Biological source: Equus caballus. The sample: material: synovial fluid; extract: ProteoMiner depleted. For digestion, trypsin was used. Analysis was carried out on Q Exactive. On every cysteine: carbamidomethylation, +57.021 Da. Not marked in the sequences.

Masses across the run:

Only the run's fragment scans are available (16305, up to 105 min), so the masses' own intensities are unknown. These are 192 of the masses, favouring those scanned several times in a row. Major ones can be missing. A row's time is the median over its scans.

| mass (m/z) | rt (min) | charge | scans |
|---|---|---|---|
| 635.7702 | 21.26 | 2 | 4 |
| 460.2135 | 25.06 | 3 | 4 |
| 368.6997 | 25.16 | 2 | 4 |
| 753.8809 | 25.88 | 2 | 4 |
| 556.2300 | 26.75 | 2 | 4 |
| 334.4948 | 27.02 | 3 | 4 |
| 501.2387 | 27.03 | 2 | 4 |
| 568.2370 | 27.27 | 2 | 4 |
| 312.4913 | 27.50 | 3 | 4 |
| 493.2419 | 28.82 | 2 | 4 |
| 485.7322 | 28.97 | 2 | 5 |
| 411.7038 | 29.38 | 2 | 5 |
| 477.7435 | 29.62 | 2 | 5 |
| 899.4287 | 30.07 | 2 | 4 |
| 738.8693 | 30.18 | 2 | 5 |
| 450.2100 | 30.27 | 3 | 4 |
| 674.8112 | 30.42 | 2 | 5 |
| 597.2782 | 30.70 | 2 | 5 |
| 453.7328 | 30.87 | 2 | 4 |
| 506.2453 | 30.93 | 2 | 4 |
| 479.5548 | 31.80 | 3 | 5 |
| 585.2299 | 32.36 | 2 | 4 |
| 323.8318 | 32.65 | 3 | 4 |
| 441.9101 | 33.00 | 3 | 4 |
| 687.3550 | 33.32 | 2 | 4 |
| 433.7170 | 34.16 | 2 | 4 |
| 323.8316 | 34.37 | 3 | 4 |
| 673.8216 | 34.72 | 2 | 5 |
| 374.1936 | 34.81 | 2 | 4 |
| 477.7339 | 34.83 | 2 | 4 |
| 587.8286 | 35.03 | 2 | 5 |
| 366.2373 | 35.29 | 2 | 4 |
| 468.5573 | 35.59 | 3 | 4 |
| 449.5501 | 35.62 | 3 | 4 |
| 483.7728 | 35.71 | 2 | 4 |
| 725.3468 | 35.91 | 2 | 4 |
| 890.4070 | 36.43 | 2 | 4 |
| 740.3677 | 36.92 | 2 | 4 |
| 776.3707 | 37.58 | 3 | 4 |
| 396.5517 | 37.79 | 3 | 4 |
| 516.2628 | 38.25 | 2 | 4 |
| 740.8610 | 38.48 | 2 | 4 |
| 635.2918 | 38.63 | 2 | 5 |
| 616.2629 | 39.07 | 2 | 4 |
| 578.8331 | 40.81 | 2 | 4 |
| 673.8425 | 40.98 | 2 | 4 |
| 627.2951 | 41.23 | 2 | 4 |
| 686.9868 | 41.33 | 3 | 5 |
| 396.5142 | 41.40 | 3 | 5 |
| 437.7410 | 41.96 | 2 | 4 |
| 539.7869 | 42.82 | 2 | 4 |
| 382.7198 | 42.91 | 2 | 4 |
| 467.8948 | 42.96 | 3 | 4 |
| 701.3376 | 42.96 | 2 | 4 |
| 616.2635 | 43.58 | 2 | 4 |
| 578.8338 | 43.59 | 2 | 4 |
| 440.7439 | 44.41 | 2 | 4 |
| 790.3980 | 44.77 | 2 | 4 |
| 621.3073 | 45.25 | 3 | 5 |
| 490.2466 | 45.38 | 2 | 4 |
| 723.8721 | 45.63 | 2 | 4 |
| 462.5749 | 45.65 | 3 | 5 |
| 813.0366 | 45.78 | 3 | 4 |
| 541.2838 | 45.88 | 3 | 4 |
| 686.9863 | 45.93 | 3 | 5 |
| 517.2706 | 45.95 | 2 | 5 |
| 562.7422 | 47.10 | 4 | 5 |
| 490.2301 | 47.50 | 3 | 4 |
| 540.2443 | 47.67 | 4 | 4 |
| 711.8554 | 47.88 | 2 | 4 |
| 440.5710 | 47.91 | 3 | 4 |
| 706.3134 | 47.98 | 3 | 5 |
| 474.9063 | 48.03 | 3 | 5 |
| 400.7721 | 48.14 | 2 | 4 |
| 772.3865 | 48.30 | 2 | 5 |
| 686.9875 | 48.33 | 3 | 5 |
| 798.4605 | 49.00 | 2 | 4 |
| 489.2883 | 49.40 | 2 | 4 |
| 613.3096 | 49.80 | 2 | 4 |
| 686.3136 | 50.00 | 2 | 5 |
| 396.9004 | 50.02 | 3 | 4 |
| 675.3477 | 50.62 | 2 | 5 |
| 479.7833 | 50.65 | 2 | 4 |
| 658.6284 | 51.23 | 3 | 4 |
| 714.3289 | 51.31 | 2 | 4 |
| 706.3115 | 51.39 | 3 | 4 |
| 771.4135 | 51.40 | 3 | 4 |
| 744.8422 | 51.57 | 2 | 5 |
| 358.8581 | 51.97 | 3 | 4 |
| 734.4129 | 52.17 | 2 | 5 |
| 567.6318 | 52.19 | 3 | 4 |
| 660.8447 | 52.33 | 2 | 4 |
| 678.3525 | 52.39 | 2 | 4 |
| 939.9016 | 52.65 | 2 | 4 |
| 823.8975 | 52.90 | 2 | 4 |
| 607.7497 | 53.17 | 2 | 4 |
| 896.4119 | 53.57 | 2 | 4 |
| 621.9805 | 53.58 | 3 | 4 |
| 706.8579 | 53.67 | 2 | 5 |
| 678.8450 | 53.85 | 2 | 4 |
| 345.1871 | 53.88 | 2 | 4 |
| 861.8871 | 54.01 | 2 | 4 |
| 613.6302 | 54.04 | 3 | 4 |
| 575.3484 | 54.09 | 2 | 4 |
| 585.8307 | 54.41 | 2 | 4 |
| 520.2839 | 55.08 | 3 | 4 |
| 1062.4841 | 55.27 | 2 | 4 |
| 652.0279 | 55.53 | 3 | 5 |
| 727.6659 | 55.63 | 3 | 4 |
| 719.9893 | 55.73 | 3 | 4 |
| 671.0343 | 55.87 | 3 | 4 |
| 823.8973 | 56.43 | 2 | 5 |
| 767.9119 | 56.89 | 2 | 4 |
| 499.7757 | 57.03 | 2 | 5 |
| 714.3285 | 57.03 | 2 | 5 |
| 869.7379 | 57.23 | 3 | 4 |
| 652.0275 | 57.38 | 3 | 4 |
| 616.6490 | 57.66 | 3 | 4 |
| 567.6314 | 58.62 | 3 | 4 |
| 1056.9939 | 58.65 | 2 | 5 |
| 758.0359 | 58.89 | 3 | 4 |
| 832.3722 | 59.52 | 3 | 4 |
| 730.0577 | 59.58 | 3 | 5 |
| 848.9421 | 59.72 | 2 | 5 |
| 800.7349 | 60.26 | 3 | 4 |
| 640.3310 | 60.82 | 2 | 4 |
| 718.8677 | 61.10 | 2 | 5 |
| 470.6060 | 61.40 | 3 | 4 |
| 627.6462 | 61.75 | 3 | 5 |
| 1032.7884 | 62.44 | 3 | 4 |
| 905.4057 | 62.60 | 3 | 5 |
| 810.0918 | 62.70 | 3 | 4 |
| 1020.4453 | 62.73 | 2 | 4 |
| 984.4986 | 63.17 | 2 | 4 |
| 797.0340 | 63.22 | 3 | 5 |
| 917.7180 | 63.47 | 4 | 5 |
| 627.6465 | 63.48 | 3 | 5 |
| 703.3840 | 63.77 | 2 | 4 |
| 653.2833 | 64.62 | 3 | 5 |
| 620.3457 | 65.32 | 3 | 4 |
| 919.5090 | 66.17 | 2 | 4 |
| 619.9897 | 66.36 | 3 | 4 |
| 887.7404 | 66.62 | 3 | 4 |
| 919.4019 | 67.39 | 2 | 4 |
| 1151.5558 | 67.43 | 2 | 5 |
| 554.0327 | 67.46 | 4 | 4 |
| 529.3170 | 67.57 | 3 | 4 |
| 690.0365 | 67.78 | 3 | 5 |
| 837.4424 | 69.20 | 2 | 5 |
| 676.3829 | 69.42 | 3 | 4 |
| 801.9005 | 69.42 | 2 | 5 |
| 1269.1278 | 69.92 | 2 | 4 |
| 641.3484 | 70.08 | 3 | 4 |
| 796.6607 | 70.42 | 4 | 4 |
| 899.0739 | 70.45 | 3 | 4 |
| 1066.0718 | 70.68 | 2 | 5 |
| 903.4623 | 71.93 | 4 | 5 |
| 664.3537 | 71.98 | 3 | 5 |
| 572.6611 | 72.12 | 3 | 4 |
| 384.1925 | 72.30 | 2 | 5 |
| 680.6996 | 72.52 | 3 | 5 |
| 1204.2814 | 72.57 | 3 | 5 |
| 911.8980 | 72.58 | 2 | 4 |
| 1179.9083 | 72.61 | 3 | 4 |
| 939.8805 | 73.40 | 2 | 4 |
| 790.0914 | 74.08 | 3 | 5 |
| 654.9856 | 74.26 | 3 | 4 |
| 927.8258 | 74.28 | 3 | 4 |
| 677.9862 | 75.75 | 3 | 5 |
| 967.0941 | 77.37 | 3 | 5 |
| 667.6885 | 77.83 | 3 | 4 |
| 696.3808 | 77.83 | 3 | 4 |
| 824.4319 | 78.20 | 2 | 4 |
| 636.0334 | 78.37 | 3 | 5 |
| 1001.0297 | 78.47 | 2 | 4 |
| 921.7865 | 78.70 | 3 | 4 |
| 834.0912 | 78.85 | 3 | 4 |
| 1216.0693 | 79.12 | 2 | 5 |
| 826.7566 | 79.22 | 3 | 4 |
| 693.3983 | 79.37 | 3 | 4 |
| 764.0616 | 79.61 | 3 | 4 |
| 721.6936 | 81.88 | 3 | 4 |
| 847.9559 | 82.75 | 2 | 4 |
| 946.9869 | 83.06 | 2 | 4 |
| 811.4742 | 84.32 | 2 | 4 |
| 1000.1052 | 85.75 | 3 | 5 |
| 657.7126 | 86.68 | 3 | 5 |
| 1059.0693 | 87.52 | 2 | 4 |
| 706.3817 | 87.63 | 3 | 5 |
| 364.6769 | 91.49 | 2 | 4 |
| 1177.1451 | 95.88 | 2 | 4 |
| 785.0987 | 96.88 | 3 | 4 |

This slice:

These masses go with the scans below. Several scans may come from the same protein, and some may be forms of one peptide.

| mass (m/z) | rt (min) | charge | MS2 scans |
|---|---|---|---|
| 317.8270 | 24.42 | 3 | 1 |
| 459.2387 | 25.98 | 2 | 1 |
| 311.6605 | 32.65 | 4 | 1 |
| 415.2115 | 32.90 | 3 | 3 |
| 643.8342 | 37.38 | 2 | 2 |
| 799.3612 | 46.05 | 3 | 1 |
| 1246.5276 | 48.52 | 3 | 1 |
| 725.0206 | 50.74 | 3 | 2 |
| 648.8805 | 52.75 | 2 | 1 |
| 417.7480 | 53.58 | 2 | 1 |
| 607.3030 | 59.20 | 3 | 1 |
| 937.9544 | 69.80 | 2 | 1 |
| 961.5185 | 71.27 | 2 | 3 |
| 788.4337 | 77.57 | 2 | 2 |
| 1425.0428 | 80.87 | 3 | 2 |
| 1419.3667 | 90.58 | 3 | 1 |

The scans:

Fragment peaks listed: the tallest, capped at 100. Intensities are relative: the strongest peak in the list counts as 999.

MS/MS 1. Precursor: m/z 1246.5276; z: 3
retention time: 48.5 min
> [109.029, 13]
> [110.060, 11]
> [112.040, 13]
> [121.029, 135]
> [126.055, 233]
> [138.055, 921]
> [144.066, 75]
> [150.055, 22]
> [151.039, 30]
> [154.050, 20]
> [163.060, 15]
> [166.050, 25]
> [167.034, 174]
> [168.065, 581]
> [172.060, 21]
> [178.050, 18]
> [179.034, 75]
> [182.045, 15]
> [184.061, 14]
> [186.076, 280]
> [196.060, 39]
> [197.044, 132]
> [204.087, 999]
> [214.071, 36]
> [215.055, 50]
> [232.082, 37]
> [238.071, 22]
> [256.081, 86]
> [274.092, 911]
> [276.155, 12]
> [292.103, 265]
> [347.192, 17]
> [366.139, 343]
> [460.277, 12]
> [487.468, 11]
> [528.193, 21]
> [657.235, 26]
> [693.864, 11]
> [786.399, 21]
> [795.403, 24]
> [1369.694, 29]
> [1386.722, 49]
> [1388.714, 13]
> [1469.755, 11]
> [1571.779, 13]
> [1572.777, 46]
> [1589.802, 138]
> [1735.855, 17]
Fragment matches: 138.055 -> oxonium HexNAc fragment, 144.066 -> oxonium HexNAc fragment, 168.065 -> oxonium HexNAc-2H2O, 186.076 -> oxonium HexNAc-H2O, 204.087 -> oxonium HexNAc, 274.092 -> oxonium NeuAc-H2O, 276.155 -> y_2, 292.103 -> oxonium NeuAc, 347.192 -> y_3, 366.139 -> oxonium HexHexNAc, 460.277 -> y_4, 528.193 -> oxonium Hex2HexNAc, 657.235 -> oxonium HexHexNAcNeuAc, 693.864 -> Y0++, 795.403 -> Y1++, 1386.722 -> Y0, 1589.802 -> Y1, 1735.855 -> Y1+Fuc
ID: QELN(+2350.83)NSLQLAEK (highly likely)

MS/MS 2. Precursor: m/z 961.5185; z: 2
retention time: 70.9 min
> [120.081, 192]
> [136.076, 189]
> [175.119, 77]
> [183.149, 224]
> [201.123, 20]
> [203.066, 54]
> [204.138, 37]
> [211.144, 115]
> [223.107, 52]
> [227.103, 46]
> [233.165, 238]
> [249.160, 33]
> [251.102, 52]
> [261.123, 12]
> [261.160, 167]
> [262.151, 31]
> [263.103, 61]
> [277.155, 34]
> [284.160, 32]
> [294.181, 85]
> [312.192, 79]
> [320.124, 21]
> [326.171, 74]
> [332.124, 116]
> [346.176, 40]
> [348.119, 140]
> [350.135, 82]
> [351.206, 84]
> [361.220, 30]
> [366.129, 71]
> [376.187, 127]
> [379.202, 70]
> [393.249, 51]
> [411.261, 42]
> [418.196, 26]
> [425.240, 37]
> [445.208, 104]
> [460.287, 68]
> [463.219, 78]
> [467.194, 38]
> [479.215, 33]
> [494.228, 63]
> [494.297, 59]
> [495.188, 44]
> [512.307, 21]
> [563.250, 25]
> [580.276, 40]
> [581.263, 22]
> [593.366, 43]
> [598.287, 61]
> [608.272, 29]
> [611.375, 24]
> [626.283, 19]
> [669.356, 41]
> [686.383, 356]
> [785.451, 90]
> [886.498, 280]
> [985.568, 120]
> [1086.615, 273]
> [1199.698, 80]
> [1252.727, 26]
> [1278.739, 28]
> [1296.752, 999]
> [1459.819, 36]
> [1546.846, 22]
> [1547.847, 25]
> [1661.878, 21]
Fragment matches: 120.081 -> Imm-F, 136.076 -> Imm-Y, 175.119 -> y_1, 183.149 -> internal-PI-CO, 201.123 -> internal-TV, 203.066 -> internal-DS, 211.144 -> internal-PI, 223.107 -> internal-SY-CO, 227.103 -> internal-PE, 233.165 -> a_2, 251.102 -> internal-SY, 261.123 -> internal-YP, 261.160 -> b_2, 262.151 -> y_2, 263.103 -> internal-FD, 294.181 -> internal-PIT-H2O, 312.192 -> internal-PIT, 326.171 -> internal-VPE, 332.124 -> internal-FDS-H2O, 348.119 -> internal-DSY-H2O, 350.135 -> internal-FDS, 361.220 -> y_3, 366.129 -> internal-DSY, 376.187 -> b_3, 411.261 -> internal-PITV, 425.240 -> internal-VPEV, 445.208 -> b_4-H2O, 460.287 -> y_4, 463.219 -> b_4, 512.307 -> internal-PITVT, 598.287 -> a_5, 608.272 -> b_5-H2O, 611.375 -> internal-PITVTV, 626.283 -> b_5, 669.356 -> y_6-NH3, 686.383 -> y_6, 785.451 -> y_7, 886.498 -> y_8, 985.568 -> y_9, 1086.615 -> y_10, 1199.698 -> y_11, 1278.739 -> y_12-H2O, 1296.752 -> y_12, 1459.819 -> y_13, 1546.846 -> y_14, 1547.847 -> y_14 iso1, 1661.878 -> y_15
ID: LFDSYPITVTVPEVVSR (almost certain)

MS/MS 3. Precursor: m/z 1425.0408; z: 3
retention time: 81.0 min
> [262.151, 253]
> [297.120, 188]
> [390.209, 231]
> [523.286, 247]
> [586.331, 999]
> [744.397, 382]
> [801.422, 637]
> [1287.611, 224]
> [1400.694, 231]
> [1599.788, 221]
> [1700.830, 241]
Fragment matches: 262.151 -> y_2, 297.120 -> b_3-NH3, 390.209 -> y_3, 523.286 -> b_5-NH3, 586.331 -> y_5, 744.397 -> y_7, 801.422 -> y_8, 1287.611 -> y_12, 1400.694 -> y_13, 1599.788 -> y_15, 1700.830 -> y_16
ID: QGQIIYNWQGAQSTQDEVAASAILTAQLDEELGGTPVQSR (about even)

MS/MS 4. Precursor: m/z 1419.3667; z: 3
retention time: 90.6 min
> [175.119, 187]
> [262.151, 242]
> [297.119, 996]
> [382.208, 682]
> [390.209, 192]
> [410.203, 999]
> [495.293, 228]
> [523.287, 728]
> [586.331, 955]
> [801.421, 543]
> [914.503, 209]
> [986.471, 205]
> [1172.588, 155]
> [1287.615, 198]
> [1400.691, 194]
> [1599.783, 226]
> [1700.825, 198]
Fragment matches: 175.119 -> y_1, 262.151 -> y_2, 297.119 -> b_3, 382.208 -> a_4, 390.209 -> y_3, 410.203 -> b_4, 495.293 -> a_5, 523.287 -> b_5, 586.331 -> y_5, 801.421 -> y_8, 914.503 -> y_9, 986.471 -> b_8, 1172.588 -> y_11, 1287.615 -> y_12, 1400.691 -> y_13, 1599.783 -> y_15
ID: (-17.03)-QGQIIYNWQGAQSTQDEVAASAILTAQLDEELGGTPVQSR (highly likely)

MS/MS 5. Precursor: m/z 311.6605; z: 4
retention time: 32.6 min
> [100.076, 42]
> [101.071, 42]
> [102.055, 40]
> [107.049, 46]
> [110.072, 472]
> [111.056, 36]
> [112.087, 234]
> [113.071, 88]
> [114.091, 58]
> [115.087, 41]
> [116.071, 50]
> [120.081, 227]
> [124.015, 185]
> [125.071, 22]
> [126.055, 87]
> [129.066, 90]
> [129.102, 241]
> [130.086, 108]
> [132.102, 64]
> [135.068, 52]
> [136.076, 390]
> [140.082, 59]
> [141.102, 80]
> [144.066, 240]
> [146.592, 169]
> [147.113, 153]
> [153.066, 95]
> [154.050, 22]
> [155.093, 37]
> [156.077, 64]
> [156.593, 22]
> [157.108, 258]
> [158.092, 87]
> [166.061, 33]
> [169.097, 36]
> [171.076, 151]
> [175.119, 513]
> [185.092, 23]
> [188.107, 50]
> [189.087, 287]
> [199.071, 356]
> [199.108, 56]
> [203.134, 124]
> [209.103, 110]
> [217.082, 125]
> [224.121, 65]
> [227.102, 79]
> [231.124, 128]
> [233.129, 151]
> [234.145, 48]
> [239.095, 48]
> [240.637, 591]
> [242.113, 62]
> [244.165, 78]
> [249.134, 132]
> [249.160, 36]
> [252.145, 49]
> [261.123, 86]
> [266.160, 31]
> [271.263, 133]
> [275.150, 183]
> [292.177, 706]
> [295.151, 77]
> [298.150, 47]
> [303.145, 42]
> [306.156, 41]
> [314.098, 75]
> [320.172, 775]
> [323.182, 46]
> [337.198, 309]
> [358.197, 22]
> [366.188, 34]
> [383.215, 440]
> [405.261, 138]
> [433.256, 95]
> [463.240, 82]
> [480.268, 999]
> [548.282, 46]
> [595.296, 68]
Fragment matches: 110.072 -> Imm-H, 112.087 -> Imm-R-NH3, 136.076 -> Imm-Y, 141.102 -> internal-PA-CO, 156.593 -> y_2++, 157.108 -> y_1-H2O, 158.092 -> y_1-NH3, 169.097 -> internal-PA, 175.119 -> y_1, 189.087 -> internal-DT-CO, 199.071 -> internal-DT-H2O, 209.103 -> internal-AH, 217.082 -> internal-DT, 240.637 -> y_4++, 292.177 -> a_2, 295.151 -> y_2-NH3, 298.150 -> y_5++, 303.145 -> b_2-NH3, 306.156 -> internal-PAH, 320.172 -> b_2, 366.188 -> y_3-NH3, 383.215 -> y_3, 405.261 -> a_3, 433.256 -> b_3, 463.240 -> y_4-NH3, 480.268 -> y_4, 548.282 -> b_4, 595.296 -> y_5
ID: RYIDTDPAHR (almost certain)

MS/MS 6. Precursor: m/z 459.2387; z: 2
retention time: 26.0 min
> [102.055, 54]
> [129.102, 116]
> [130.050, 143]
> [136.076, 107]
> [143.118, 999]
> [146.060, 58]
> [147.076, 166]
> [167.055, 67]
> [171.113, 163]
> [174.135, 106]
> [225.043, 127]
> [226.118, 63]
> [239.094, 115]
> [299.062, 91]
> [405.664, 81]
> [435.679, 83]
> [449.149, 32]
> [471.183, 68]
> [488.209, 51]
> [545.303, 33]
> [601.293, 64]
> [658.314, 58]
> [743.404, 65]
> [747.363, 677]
Fragment matches: 102.055 -> Imm-E, 130.050 -> y_1-NH3, 143.118 -> a_2, 147.076 -> y_1, 171.113 -> b_2, 488.209 -> internal-SDRE, 545.303 -> y_4, 658.314 -> b_6, 747.363 -> y_6
ID: AVSDRELQ (highly likely)

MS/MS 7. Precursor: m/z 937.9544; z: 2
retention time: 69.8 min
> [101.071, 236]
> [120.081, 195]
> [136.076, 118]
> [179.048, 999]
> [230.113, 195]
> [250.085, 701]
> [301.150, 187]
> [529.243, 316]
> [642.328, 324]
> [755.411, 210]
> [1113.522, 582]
Fragment matches: 101.071 -> Imm-Q, 179.048 -> y_1, 230.113 -> internal-TQ, 250.085 -> y_2, 301.150 -> internal-TQA, 529.243 -> b_5, 642.328 -> b_6, 755.411 -> b_7, 1113.522 -> b_10
ID: IPCSALLQDDITQAVAC (highly likely)

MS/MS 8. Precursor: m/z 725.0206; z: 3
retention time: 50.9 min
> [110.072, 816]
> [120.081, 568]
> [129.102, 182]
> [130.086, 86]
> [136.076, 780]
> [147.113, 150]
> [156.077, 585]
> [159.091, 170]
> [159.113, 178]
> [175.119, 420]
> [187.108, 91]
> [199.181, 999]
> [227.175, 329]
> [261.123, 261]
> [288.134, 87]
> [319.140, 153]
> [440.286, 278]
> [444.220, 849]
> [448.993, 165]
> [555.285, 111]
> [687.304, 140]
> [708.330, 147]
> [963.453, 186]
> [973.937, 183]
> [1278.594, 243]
Fragment matches: 110.072 -> Imm-H, 136.076 -> Imm-Y, 159.113 -> internal-SV-CO, 175.119 -> y_1, 187.108 -> internal-SV, 199.181 -> a_2, 227.175 -> b_2, 444.220 -> y_4, 687.304 -> y_6, 708.330 -> y_12++, 963.453 -> y_8, 973.937 -> y_17++, 1278.594 -> y_11
ID: LISVDTEHSDIYLQN(+0.98)GPDR (highly likely)

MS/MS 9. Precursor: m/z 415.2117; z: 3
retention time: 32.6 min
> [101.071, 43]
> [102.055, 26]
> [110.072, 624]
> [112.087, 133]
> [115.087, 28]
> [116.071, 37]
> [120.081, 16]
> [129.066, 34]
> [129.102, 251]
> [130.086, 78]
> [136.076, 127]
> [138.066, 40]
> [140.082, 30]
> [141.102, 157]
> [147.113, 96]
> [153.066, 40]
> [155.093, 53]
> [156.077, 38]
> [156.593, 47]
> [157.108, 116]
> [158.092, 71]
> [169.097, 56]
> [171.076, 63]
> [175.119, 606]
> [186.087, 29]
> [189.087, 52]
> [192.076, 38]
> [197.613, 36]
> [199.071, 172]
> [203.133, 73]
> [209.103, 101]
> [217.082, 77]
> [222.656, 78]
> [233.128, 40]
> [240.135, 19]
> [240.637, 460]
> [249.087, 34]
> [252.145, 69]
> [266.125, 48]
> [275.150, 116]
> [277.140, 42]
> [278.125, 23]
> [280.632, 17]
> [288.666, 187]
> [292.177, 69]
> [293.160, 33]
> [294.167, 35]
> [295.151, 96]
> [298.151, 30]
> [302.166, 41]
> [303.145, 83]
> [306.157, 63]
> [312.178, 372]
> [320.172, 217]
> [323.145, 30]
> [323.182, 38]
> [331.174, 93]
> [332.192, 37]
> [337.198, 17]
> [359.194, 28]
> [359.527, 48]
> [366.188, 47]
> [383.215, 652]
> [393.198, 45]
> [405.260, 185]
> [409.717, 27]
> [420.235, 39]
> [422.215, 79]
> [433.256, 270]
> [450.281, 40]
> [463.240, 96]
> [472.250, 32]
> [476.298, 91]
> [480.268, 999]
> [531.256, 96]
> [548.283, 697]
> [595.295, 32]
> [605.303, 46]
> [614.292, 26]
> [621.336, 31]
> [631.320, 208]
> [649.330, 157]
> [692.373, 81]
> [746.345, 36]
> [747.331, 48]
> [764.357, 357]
The same neutral mass as scan 5, at another charge and at about the same time. Recurring here: that scan's b_4, y_1, y_2++, y_3, y_4, y_4++, y_5 and y_5++.
Fragment matches: 110.072 -> Imm-H, 112.087 -> Imm-R-NH3, 136.076 -> Imm-Y, 141.102 -> internal-PA-CO, 156.593 -> y_2++, 157.108 -> y_1-H2O, 158.092 -> y_1-NH3, 169.097 -> internal-PA, 175.119 -> y_1, 189.087 -> internal-DT-CO, 199.071 -> internal-DT-H2O, 209.103 -> internal-AH, 217.082 -> internal-DT, 240.637 -> y_4++, 292.177 -> a_2, 294.167 -> y_2-H2O, 295.151 -> y_2-NH3, 298.151 -> y_5++, 303.145 -> b_2-NH3, 306.157 -> internal-PAH, 312.178 -> y_2, 320.172 -> b_2, 366.188 -> y_3-NH3, 383.215 -> y_3, 405.260 -> a_3, 433.256 -> b_3, 463.240 -> y_4-NH3, 480.268 -> y_4, 531.256 -> b_4-NH3, 548.283 -> b_4, 595.295 -> y_5, 621.336 -> a_5, 631.320 -> b_5-H2O, 649.330 -> b_5, 746.345 -> b_6-H2O, 747.331 -> b_6-NH3, 764.357 -> b_6
ID: RYIDTDPAHR (almost certain)

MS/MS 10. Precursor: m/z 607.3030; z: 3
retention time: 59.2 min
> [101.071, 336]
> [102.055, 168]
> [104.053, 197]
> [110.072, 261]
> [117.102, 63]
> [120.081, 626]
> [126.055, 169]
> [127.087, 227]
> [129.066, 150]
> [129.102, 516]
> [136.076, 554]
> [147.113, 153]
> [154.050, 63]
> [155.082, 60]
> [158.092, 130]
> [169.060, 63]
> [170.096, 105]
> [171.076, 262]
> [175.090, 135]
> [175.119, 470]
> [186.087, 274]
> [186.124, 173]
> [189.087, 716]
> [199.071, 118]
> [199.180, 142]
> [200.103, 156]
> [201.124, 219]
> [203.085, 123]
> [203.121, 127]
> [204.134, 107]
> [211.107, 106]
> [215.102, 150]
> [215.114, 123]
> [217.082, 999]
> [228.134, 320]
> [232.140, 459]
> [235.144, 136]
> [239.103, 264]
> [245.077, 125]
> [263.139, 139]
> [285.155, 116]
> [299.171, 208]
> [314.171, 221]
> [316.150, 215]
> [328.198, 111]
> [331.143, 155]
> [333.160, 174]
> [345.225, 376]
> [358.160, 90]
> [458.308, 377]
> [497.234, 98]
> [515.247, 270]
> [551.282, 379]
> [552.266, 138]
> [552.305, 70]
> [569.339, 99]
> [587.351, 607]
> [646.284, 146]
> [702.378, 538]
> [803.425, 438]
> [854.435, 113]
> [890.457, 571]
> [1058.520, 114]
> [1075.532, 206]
Fragment matches: 101.071 -> Imm-Q, 102.055 -> Imm-E, 104.053 -> Imm-M, 158.092 -> y_1-NH3, 175.090 -> internal-AM-CO, 175.119 -> y_1, 186.087 -> internal-GQ, 189.087 -> a_2, 199.071 -> b_2-H2O, 200.103 -> internal-QA, 203.085 -> internal-AM, 215.114 -> y_2-NH3, 217.082 -> b_2, 228.134 -> internal-VQ, 232.140 -> y_2, 245.077 -> internal-DE, 285.155 -> internal-VGQ, 299.171 -> internal-VQA, 316.150 -> b_3, 328.198 -> y_3-NH3, 331.143 -> internal-QAM, 345.225 -> y_3, 358.160 -> internal-DEL, 458.308 -> y_4, 497.234 -> b_5-H2O, 515.247 -> b_5, 569.339 -> y_5-H2O, 587.351 -> y_5, 646.284 -> b_6, 702.378 -> y_6, 803.425 -> y_7, 890.457 -> y_8, 1058.520 -> y_10-NH3, 1075.532 -> y_10
ID: SEVQAMVGQSTDELLGR (almost certain)

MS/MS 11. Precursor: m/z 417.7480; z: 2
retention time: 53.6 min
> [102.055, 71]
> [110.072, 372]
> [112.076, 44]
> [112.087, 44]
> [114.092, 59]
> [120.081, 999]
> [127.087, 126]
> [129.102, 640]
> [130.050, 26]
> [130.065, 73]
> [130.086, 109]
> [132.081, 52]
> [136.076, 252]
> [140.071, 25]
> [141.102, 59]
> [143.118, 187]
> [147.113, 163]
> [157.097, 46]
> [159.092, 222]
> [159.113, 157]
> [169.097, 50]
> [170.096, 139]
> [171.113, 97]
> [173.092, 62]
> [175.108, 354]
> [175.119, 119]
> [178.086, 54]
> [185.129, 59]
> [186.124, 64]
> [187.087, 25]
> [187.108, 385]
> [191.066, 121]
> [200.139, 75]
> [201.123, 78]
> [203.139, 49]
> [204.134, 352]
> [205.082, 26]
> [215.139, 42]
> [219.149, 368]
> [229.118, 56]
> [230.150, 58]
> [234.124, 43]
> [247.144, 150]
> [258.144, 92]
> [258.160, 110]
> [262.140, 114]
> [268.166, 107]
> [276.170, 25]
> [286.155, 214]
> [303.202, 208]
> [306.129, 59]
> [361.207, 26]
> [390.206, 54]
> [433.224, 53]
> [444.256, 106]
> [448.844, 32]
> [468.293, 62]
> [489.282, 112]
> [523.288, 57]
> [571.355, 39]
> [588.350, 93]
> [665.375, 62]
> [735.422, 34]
Fragment matches: 120.081 -> Imm-F, 129.102 -> y_1-H2O, 130.086 -> y_1-NH3, 147.113 -> y_1, 159.092 -> Imm-W, 186.124 -> y_2-H2O, 187.108 -> y_2-NH3, 204.134 -> y_2, 219.149 -> a_2, 247.144 -> b_2, 303.202 -> y_3, 433.224 -> internal-FVW, 489.282 -> y_4, 588.350 -> y_5, 735.422 -> y_6
ID: VFVWVGK (almost certain)

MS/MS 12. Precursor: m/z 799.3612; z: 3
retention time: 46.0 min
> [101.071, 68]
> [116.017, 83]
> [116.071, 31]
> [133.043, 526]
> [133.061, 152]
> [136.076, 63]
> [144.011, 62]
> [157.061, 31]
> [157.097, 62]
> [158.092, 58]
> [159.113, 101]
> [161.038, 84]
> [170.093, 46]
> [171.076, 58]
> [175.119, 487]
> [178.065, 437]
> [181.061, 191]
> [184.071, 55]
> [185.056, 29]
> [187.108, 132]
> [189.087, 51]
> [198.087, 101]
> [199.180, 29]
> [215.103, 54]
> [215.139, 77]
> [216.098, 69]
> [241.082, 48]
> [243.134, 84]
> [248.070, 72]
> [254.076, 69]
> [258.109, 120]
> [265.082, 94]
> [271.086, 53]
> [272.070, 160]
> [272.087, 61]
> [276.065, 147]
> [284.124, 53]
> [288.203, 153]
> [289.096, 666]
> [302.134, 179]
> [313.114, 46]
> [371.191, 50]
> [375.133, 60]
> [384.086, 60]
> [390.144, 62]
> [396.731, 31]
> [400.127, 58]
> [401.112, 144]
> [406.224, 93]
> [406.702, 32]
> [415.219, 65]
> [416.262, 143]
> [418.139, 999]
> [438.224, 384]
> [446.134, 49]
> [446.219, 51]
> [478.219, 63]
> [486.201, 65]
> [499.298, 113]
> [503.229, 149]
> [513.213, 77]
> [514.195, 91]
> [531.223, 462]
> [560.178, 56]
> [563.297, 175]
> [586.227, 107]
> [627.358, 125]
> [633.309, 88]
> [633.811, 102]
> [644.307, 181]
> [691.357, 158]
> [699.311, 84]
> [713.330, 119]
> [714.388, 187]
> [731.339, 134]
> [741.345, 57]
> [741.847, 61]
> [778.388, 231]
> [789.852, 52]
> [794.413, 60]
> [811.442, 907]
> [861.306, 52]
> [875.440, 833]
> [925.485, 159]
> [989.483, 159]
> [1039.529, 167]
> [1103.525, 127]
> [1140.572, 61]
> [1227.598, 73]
Fragment matches: 101.071 -> Imm-Q, 133.043 -> a_1, 158.092 -> y_1-NH3, 159.113 -> internal-SV-CO, 171.076 -> internal-ST-H2O, 175.119 -> y_1, 187.108 -> internal-SV, 189.087 -> internal-ST, 198.087 -> internal-TN-H2O, 215.103 -> internal-VD, 215.139 -> internal-EI-CO, 216.098 -> internal-TN, 243.134 -> internal-EI, 248.070 -> internal-CS, 258.109 -> internal-QE, 271.086 -> b_2-H2O, 272.070 -> b_2-NH3, 276.065 -> internal-DC, 284.124 -> internal-SVD-H2O, 288.203 -> y_2, 289.096 -> b_2, 302.134 -> internal-SVD, 371.191 -> internal-QEI, 375.133 -> internal-VDC, 390.144 -> a_3, 400.127 -> b_3-H2O, 401.112 -> b_3-NH3, 406.224 -> y_7-CH4SO++, 415.219 -> internal-LSVD, 416.262 -> y_3, 418.139 -> b_3, 438.224 -> y_7++, 499.298 -> y_4-CH4SO, 503.229 -> a_4, 513.213 -> b_4-H2O, 514.195 -> b_4-NH3, 531.223 -> b_4, 563.297 -> y_4, 627.358 -> y_5-CH4SO, 644.307 -> b_5, 691.357 -> y_5, 713.330 -> b_6-H2O, 714.388 -> y_6-CH4SO, 731.339 -> b_6, 778.388 -> y_6, 811.442 -> y_7-CH4SO, 875.440 -> y_7, 925.485 -> y_8-CH4SO, 989.483 -> y_8, 1039.529 -> y_9-CH4SO, 1103.525 -> y_9, 1140.572 -> y_10-CH4SO
ID: CQEILSVDCSTNNPSQM(+15.99)QLR (almost certain)

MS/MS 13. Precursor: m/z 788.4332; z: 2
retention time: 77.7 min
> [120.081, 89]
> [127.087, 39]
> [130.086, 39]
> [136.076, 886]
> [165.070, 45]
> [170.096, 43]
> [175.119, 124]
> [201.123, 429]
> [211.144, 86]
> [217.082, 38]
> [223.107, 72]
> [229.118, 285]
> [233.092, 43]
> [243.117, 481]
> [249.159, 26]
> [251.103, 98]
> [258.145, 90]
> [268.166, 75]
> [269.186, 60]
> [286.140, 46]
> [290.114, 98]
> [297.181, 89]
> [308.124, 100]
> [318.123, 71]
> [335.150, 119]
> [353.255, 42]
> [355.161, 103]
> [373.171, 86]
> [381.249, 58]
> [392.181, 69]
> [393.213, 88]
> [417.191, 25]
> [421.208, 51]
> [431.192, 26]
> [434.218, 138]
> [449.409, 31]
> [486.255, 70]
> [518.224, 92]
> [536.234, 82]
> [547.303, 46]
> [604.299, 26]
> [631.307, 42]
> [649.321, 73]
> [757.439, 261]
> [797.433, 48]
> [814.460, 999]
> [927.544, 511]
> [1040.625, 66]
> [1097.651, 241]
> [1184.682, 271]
Fragment matches: 136.076 -> Imm-Y, 175.119 -> y_1, 201.123 -> a_2, 211.144 -> internal-PL, 223.107 -> internal-YS-CO, 229.118 -> b_2, 233.092 -> internal-YS-H2O, 251.103 -> internal-YS, 258.145 -> internal-SGL, 268.166 -> internal-IGP, 290.114 -> internal-YSG-H2O, 308.124 -> internal-YSG, 318.123 -> y_2-NH3, 335.150 -> y_2, 381.249 -> internal-LIGP, 392.181 -> b_3, 417.191 -> y_3-NH3, 421.208 -> internal-LYSG, 434.218 -> y_3, 518.224 -> b_5-H2O, 536.234 -> b_5, 547.303 -> y_4, 631.307 -> b_6-H2O, 649.321 -> b_6, 757.439 -> y_6, 797.433 -> y_7-NH3, 814.460 -> y_7, 927.544 -> y_8, 1040.625 -> y_9, 1097.651 -> y_10, 1184.682 -> y_11
ID: DLYSGLIGPLIVCR (almost certain)

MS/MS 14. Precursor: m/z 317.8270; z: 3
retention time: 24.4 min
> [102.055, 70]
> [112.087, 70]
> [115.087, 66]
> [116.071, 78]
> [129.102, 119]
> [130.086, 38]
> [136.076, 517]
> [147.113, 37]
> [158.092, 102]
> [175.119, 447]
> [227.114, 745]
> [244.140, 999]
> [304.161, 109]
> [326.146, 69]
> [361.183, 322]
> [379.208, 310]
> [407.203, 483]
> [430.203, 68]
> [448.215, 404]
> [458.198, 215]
Fragment matches: 102.055 -> Imm-E, 112.087 -> Imm-R-NH3, 136.076 -> Imm-Y, 158.092 -> y_1-NH3, 175.119 -> y_1, 227.114 -> b_2-NH3, 244.140 -> b_2, 304.161 -> y_2, 361.183 -> y_3, 379.208 -> a_3, 407.203 -> b_3, 430.203 -> y_4-H2O, 448.215 -> y_4
ID: SRYPSGER (almost certain)

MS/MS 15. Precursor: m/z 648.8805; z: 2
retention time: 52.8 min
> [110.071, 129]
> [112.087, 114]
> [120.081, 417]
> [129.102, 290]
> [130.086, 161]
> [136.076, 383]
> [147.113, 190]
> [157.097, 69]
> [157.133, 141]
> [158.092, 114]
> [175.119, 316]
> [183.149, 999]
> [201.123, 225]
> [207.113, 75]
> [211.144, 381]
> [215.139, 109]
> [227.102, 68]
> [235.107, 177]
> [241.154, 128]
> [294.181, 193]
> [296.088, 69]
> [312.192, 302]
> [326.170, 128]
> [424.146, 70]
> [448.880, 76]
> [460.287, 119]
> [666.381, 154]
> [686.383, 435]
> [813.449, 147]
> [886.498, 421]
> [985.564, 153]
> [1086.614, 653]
Compared with scan 2, this peptide measures about 625.28 Da lighter. Shared peaks include that scan's y_1, y_4, y_6, y_8, y_9 and y_10.
Fragment matches: 112.087 -> Imm-R-NH3, 158.092 -> y_1-NH3, 175.119 -> y_1, 183.149 -> a_2, 201.123 -> internal-TV, 211.144 -> b_2, 215.139 -> internal-IT, 227.102 -> internal-PE, 294.181 -> b_3-H2O, 312.192 -> b_3, 326.170 -> internal-VPE, 460.287 -> y_4, 686.383 -> y_6, 886.498 -> y_8, 985.564 -> y_9, 1086.614 -> y_10
ID: PITVTVPEVVSR (almost certain)

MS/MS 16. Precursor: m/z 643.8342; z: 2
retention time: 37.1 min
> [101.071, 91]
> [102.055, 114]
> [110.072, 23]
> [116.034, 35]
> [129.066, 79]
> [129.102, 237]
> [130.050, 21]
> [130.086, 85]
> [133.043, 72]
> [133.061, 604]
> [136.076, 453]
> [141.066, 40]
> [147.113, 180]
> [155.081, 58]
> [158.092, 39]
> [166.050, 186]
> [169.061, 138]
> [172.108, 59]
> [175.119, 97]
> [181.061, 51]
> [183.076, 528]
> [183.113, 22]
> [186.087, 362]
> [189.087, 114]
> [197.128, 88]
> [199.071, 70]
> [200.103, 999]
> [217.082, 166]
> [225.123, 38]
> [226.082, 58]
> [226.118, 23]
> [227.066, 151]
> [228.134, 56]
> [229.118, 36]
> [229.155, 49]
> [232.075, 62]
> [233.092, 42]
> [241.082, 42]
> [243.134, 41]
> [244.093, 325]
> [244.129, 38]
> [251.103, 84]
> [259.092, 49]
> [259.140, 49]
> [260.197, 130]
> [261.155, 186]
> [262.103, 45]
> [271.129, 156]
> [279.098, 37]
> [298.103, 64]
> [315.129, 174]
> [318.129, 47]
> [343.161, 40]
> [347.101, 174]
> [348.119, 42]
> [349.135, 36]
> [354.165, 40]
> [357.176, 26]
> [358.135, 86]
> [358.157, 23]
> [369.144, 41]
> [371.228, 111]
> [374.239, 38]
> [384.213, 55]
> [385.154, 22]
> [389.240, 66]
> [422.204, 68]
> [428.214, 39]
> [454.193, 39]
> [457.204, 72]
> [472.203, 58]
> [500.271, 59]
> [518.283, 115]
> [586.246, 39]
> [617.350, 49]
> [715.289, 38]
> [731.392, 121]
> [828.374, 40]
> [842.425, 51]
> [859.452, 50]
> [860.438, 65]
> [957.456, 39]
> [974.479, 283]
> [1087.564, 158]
Fragment matches: 101.071 -> Imm-Q, 102.055 -> Imm-E, 129.102 -> y_1-H2O, 130.086 -> y_1-NH3, 147.113 -> y_1, 172.108 -> a_2, 183.076 -> b_2-NH3, 200.103 -> b_2, 260.197 -> y_2, 343.161 -> internal-NVE, 357.176 -> internal-QIN(+0.98), 358.135 -> internal-N(+0.98)QN, 371.228 -> y_3-H2O, 389.240 -> y_3, 428.214 -> b_4, 457.204 -> internal-N(+0.98)QNV, 472.203 -> internal-NVEE, 500.271 -> y_4-H2O, 518.283 -> y_4, 617.350 -> y_5, 731.392 -> y_6, 842.425 -> y_7-NH3, 859.452 -> y_7, 957.456 -> y_8-NH3, 974.479 -> y_8, 1087.564 -> y_9
ID: AQIN(+0.98)QNVEELK (highly likely)

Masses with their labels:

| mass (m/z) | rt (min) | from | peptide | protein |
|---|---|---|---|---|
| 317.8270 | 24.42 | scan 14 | SRYPSGER | CFH |
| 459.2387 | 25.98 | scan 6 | AVSDRELQ | CLU |
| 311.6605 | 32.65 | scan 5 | RYIDTDPAHR | GSN |
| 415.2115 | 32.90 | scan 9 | RYIDTDPAHR | GSN |
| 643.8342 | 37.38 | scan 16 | AQIN(+0.98)QNVEELK | APOA4 |
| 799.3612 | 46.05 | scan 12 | CQEILSVDCSTNNPSQM(+15.99)QLR | CLU |
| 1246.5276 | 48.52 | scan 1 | QELN(+2350.83)NSLQLAEK | CLU |
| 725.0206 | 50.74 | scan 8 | LISVDTEHSDIYLQN(+0.98)GPDR | Ceruloplasmin (F6PQ46) |
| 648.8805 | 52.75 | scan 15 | PITVTVPEVVSR | CLU |
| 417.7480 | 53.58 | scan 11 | VFVWVGK | GSN |
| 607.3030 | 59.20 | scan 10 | SEVQAMVGQSTDELLGR | APOE |
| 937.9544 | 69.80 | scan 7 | IPCSALLQDDITQAVAC | LYZ |
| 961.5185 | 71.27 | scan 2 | LFDSYPITVTVPEVVSR | CLU |
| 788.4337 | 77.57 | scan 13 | DLYSGLIGPLIVCR | Ceruloplasmin (F6PQ46) |
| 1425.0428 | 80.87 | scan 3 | QGQIIYNWQGAQSTQDEVAASAILTAQLDEELGGTPVQSR (uncertain) | GSN, if the peptide is right |
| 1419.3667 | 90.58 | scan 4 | (-17.03)-QGQIIYNWQGAQSTQDEVAASAILTAQLDEELGGTPVQSR | GSN |

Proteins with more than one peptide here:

- Scans 1, 2, 6, 12 and 15: 5 peptides of Clusterin (CLU, Q29482). These scans cover residues 24-31, 305-336 and 409-425 of its 449 residues.
- Scans 4, 5, 9 and 11: 3 peptides of Gelsolin (GSN, Q28372). These scans cover residues 435-474, 656-662 and 678-687 of its 731 residues. Scan 3 may belong here too.
- Scans 8 and 13: 2 peptides of Ceruloplasmin (CP, F6PQ46). These scans cover residues 43-61 and 886-899 of its 1066 residues.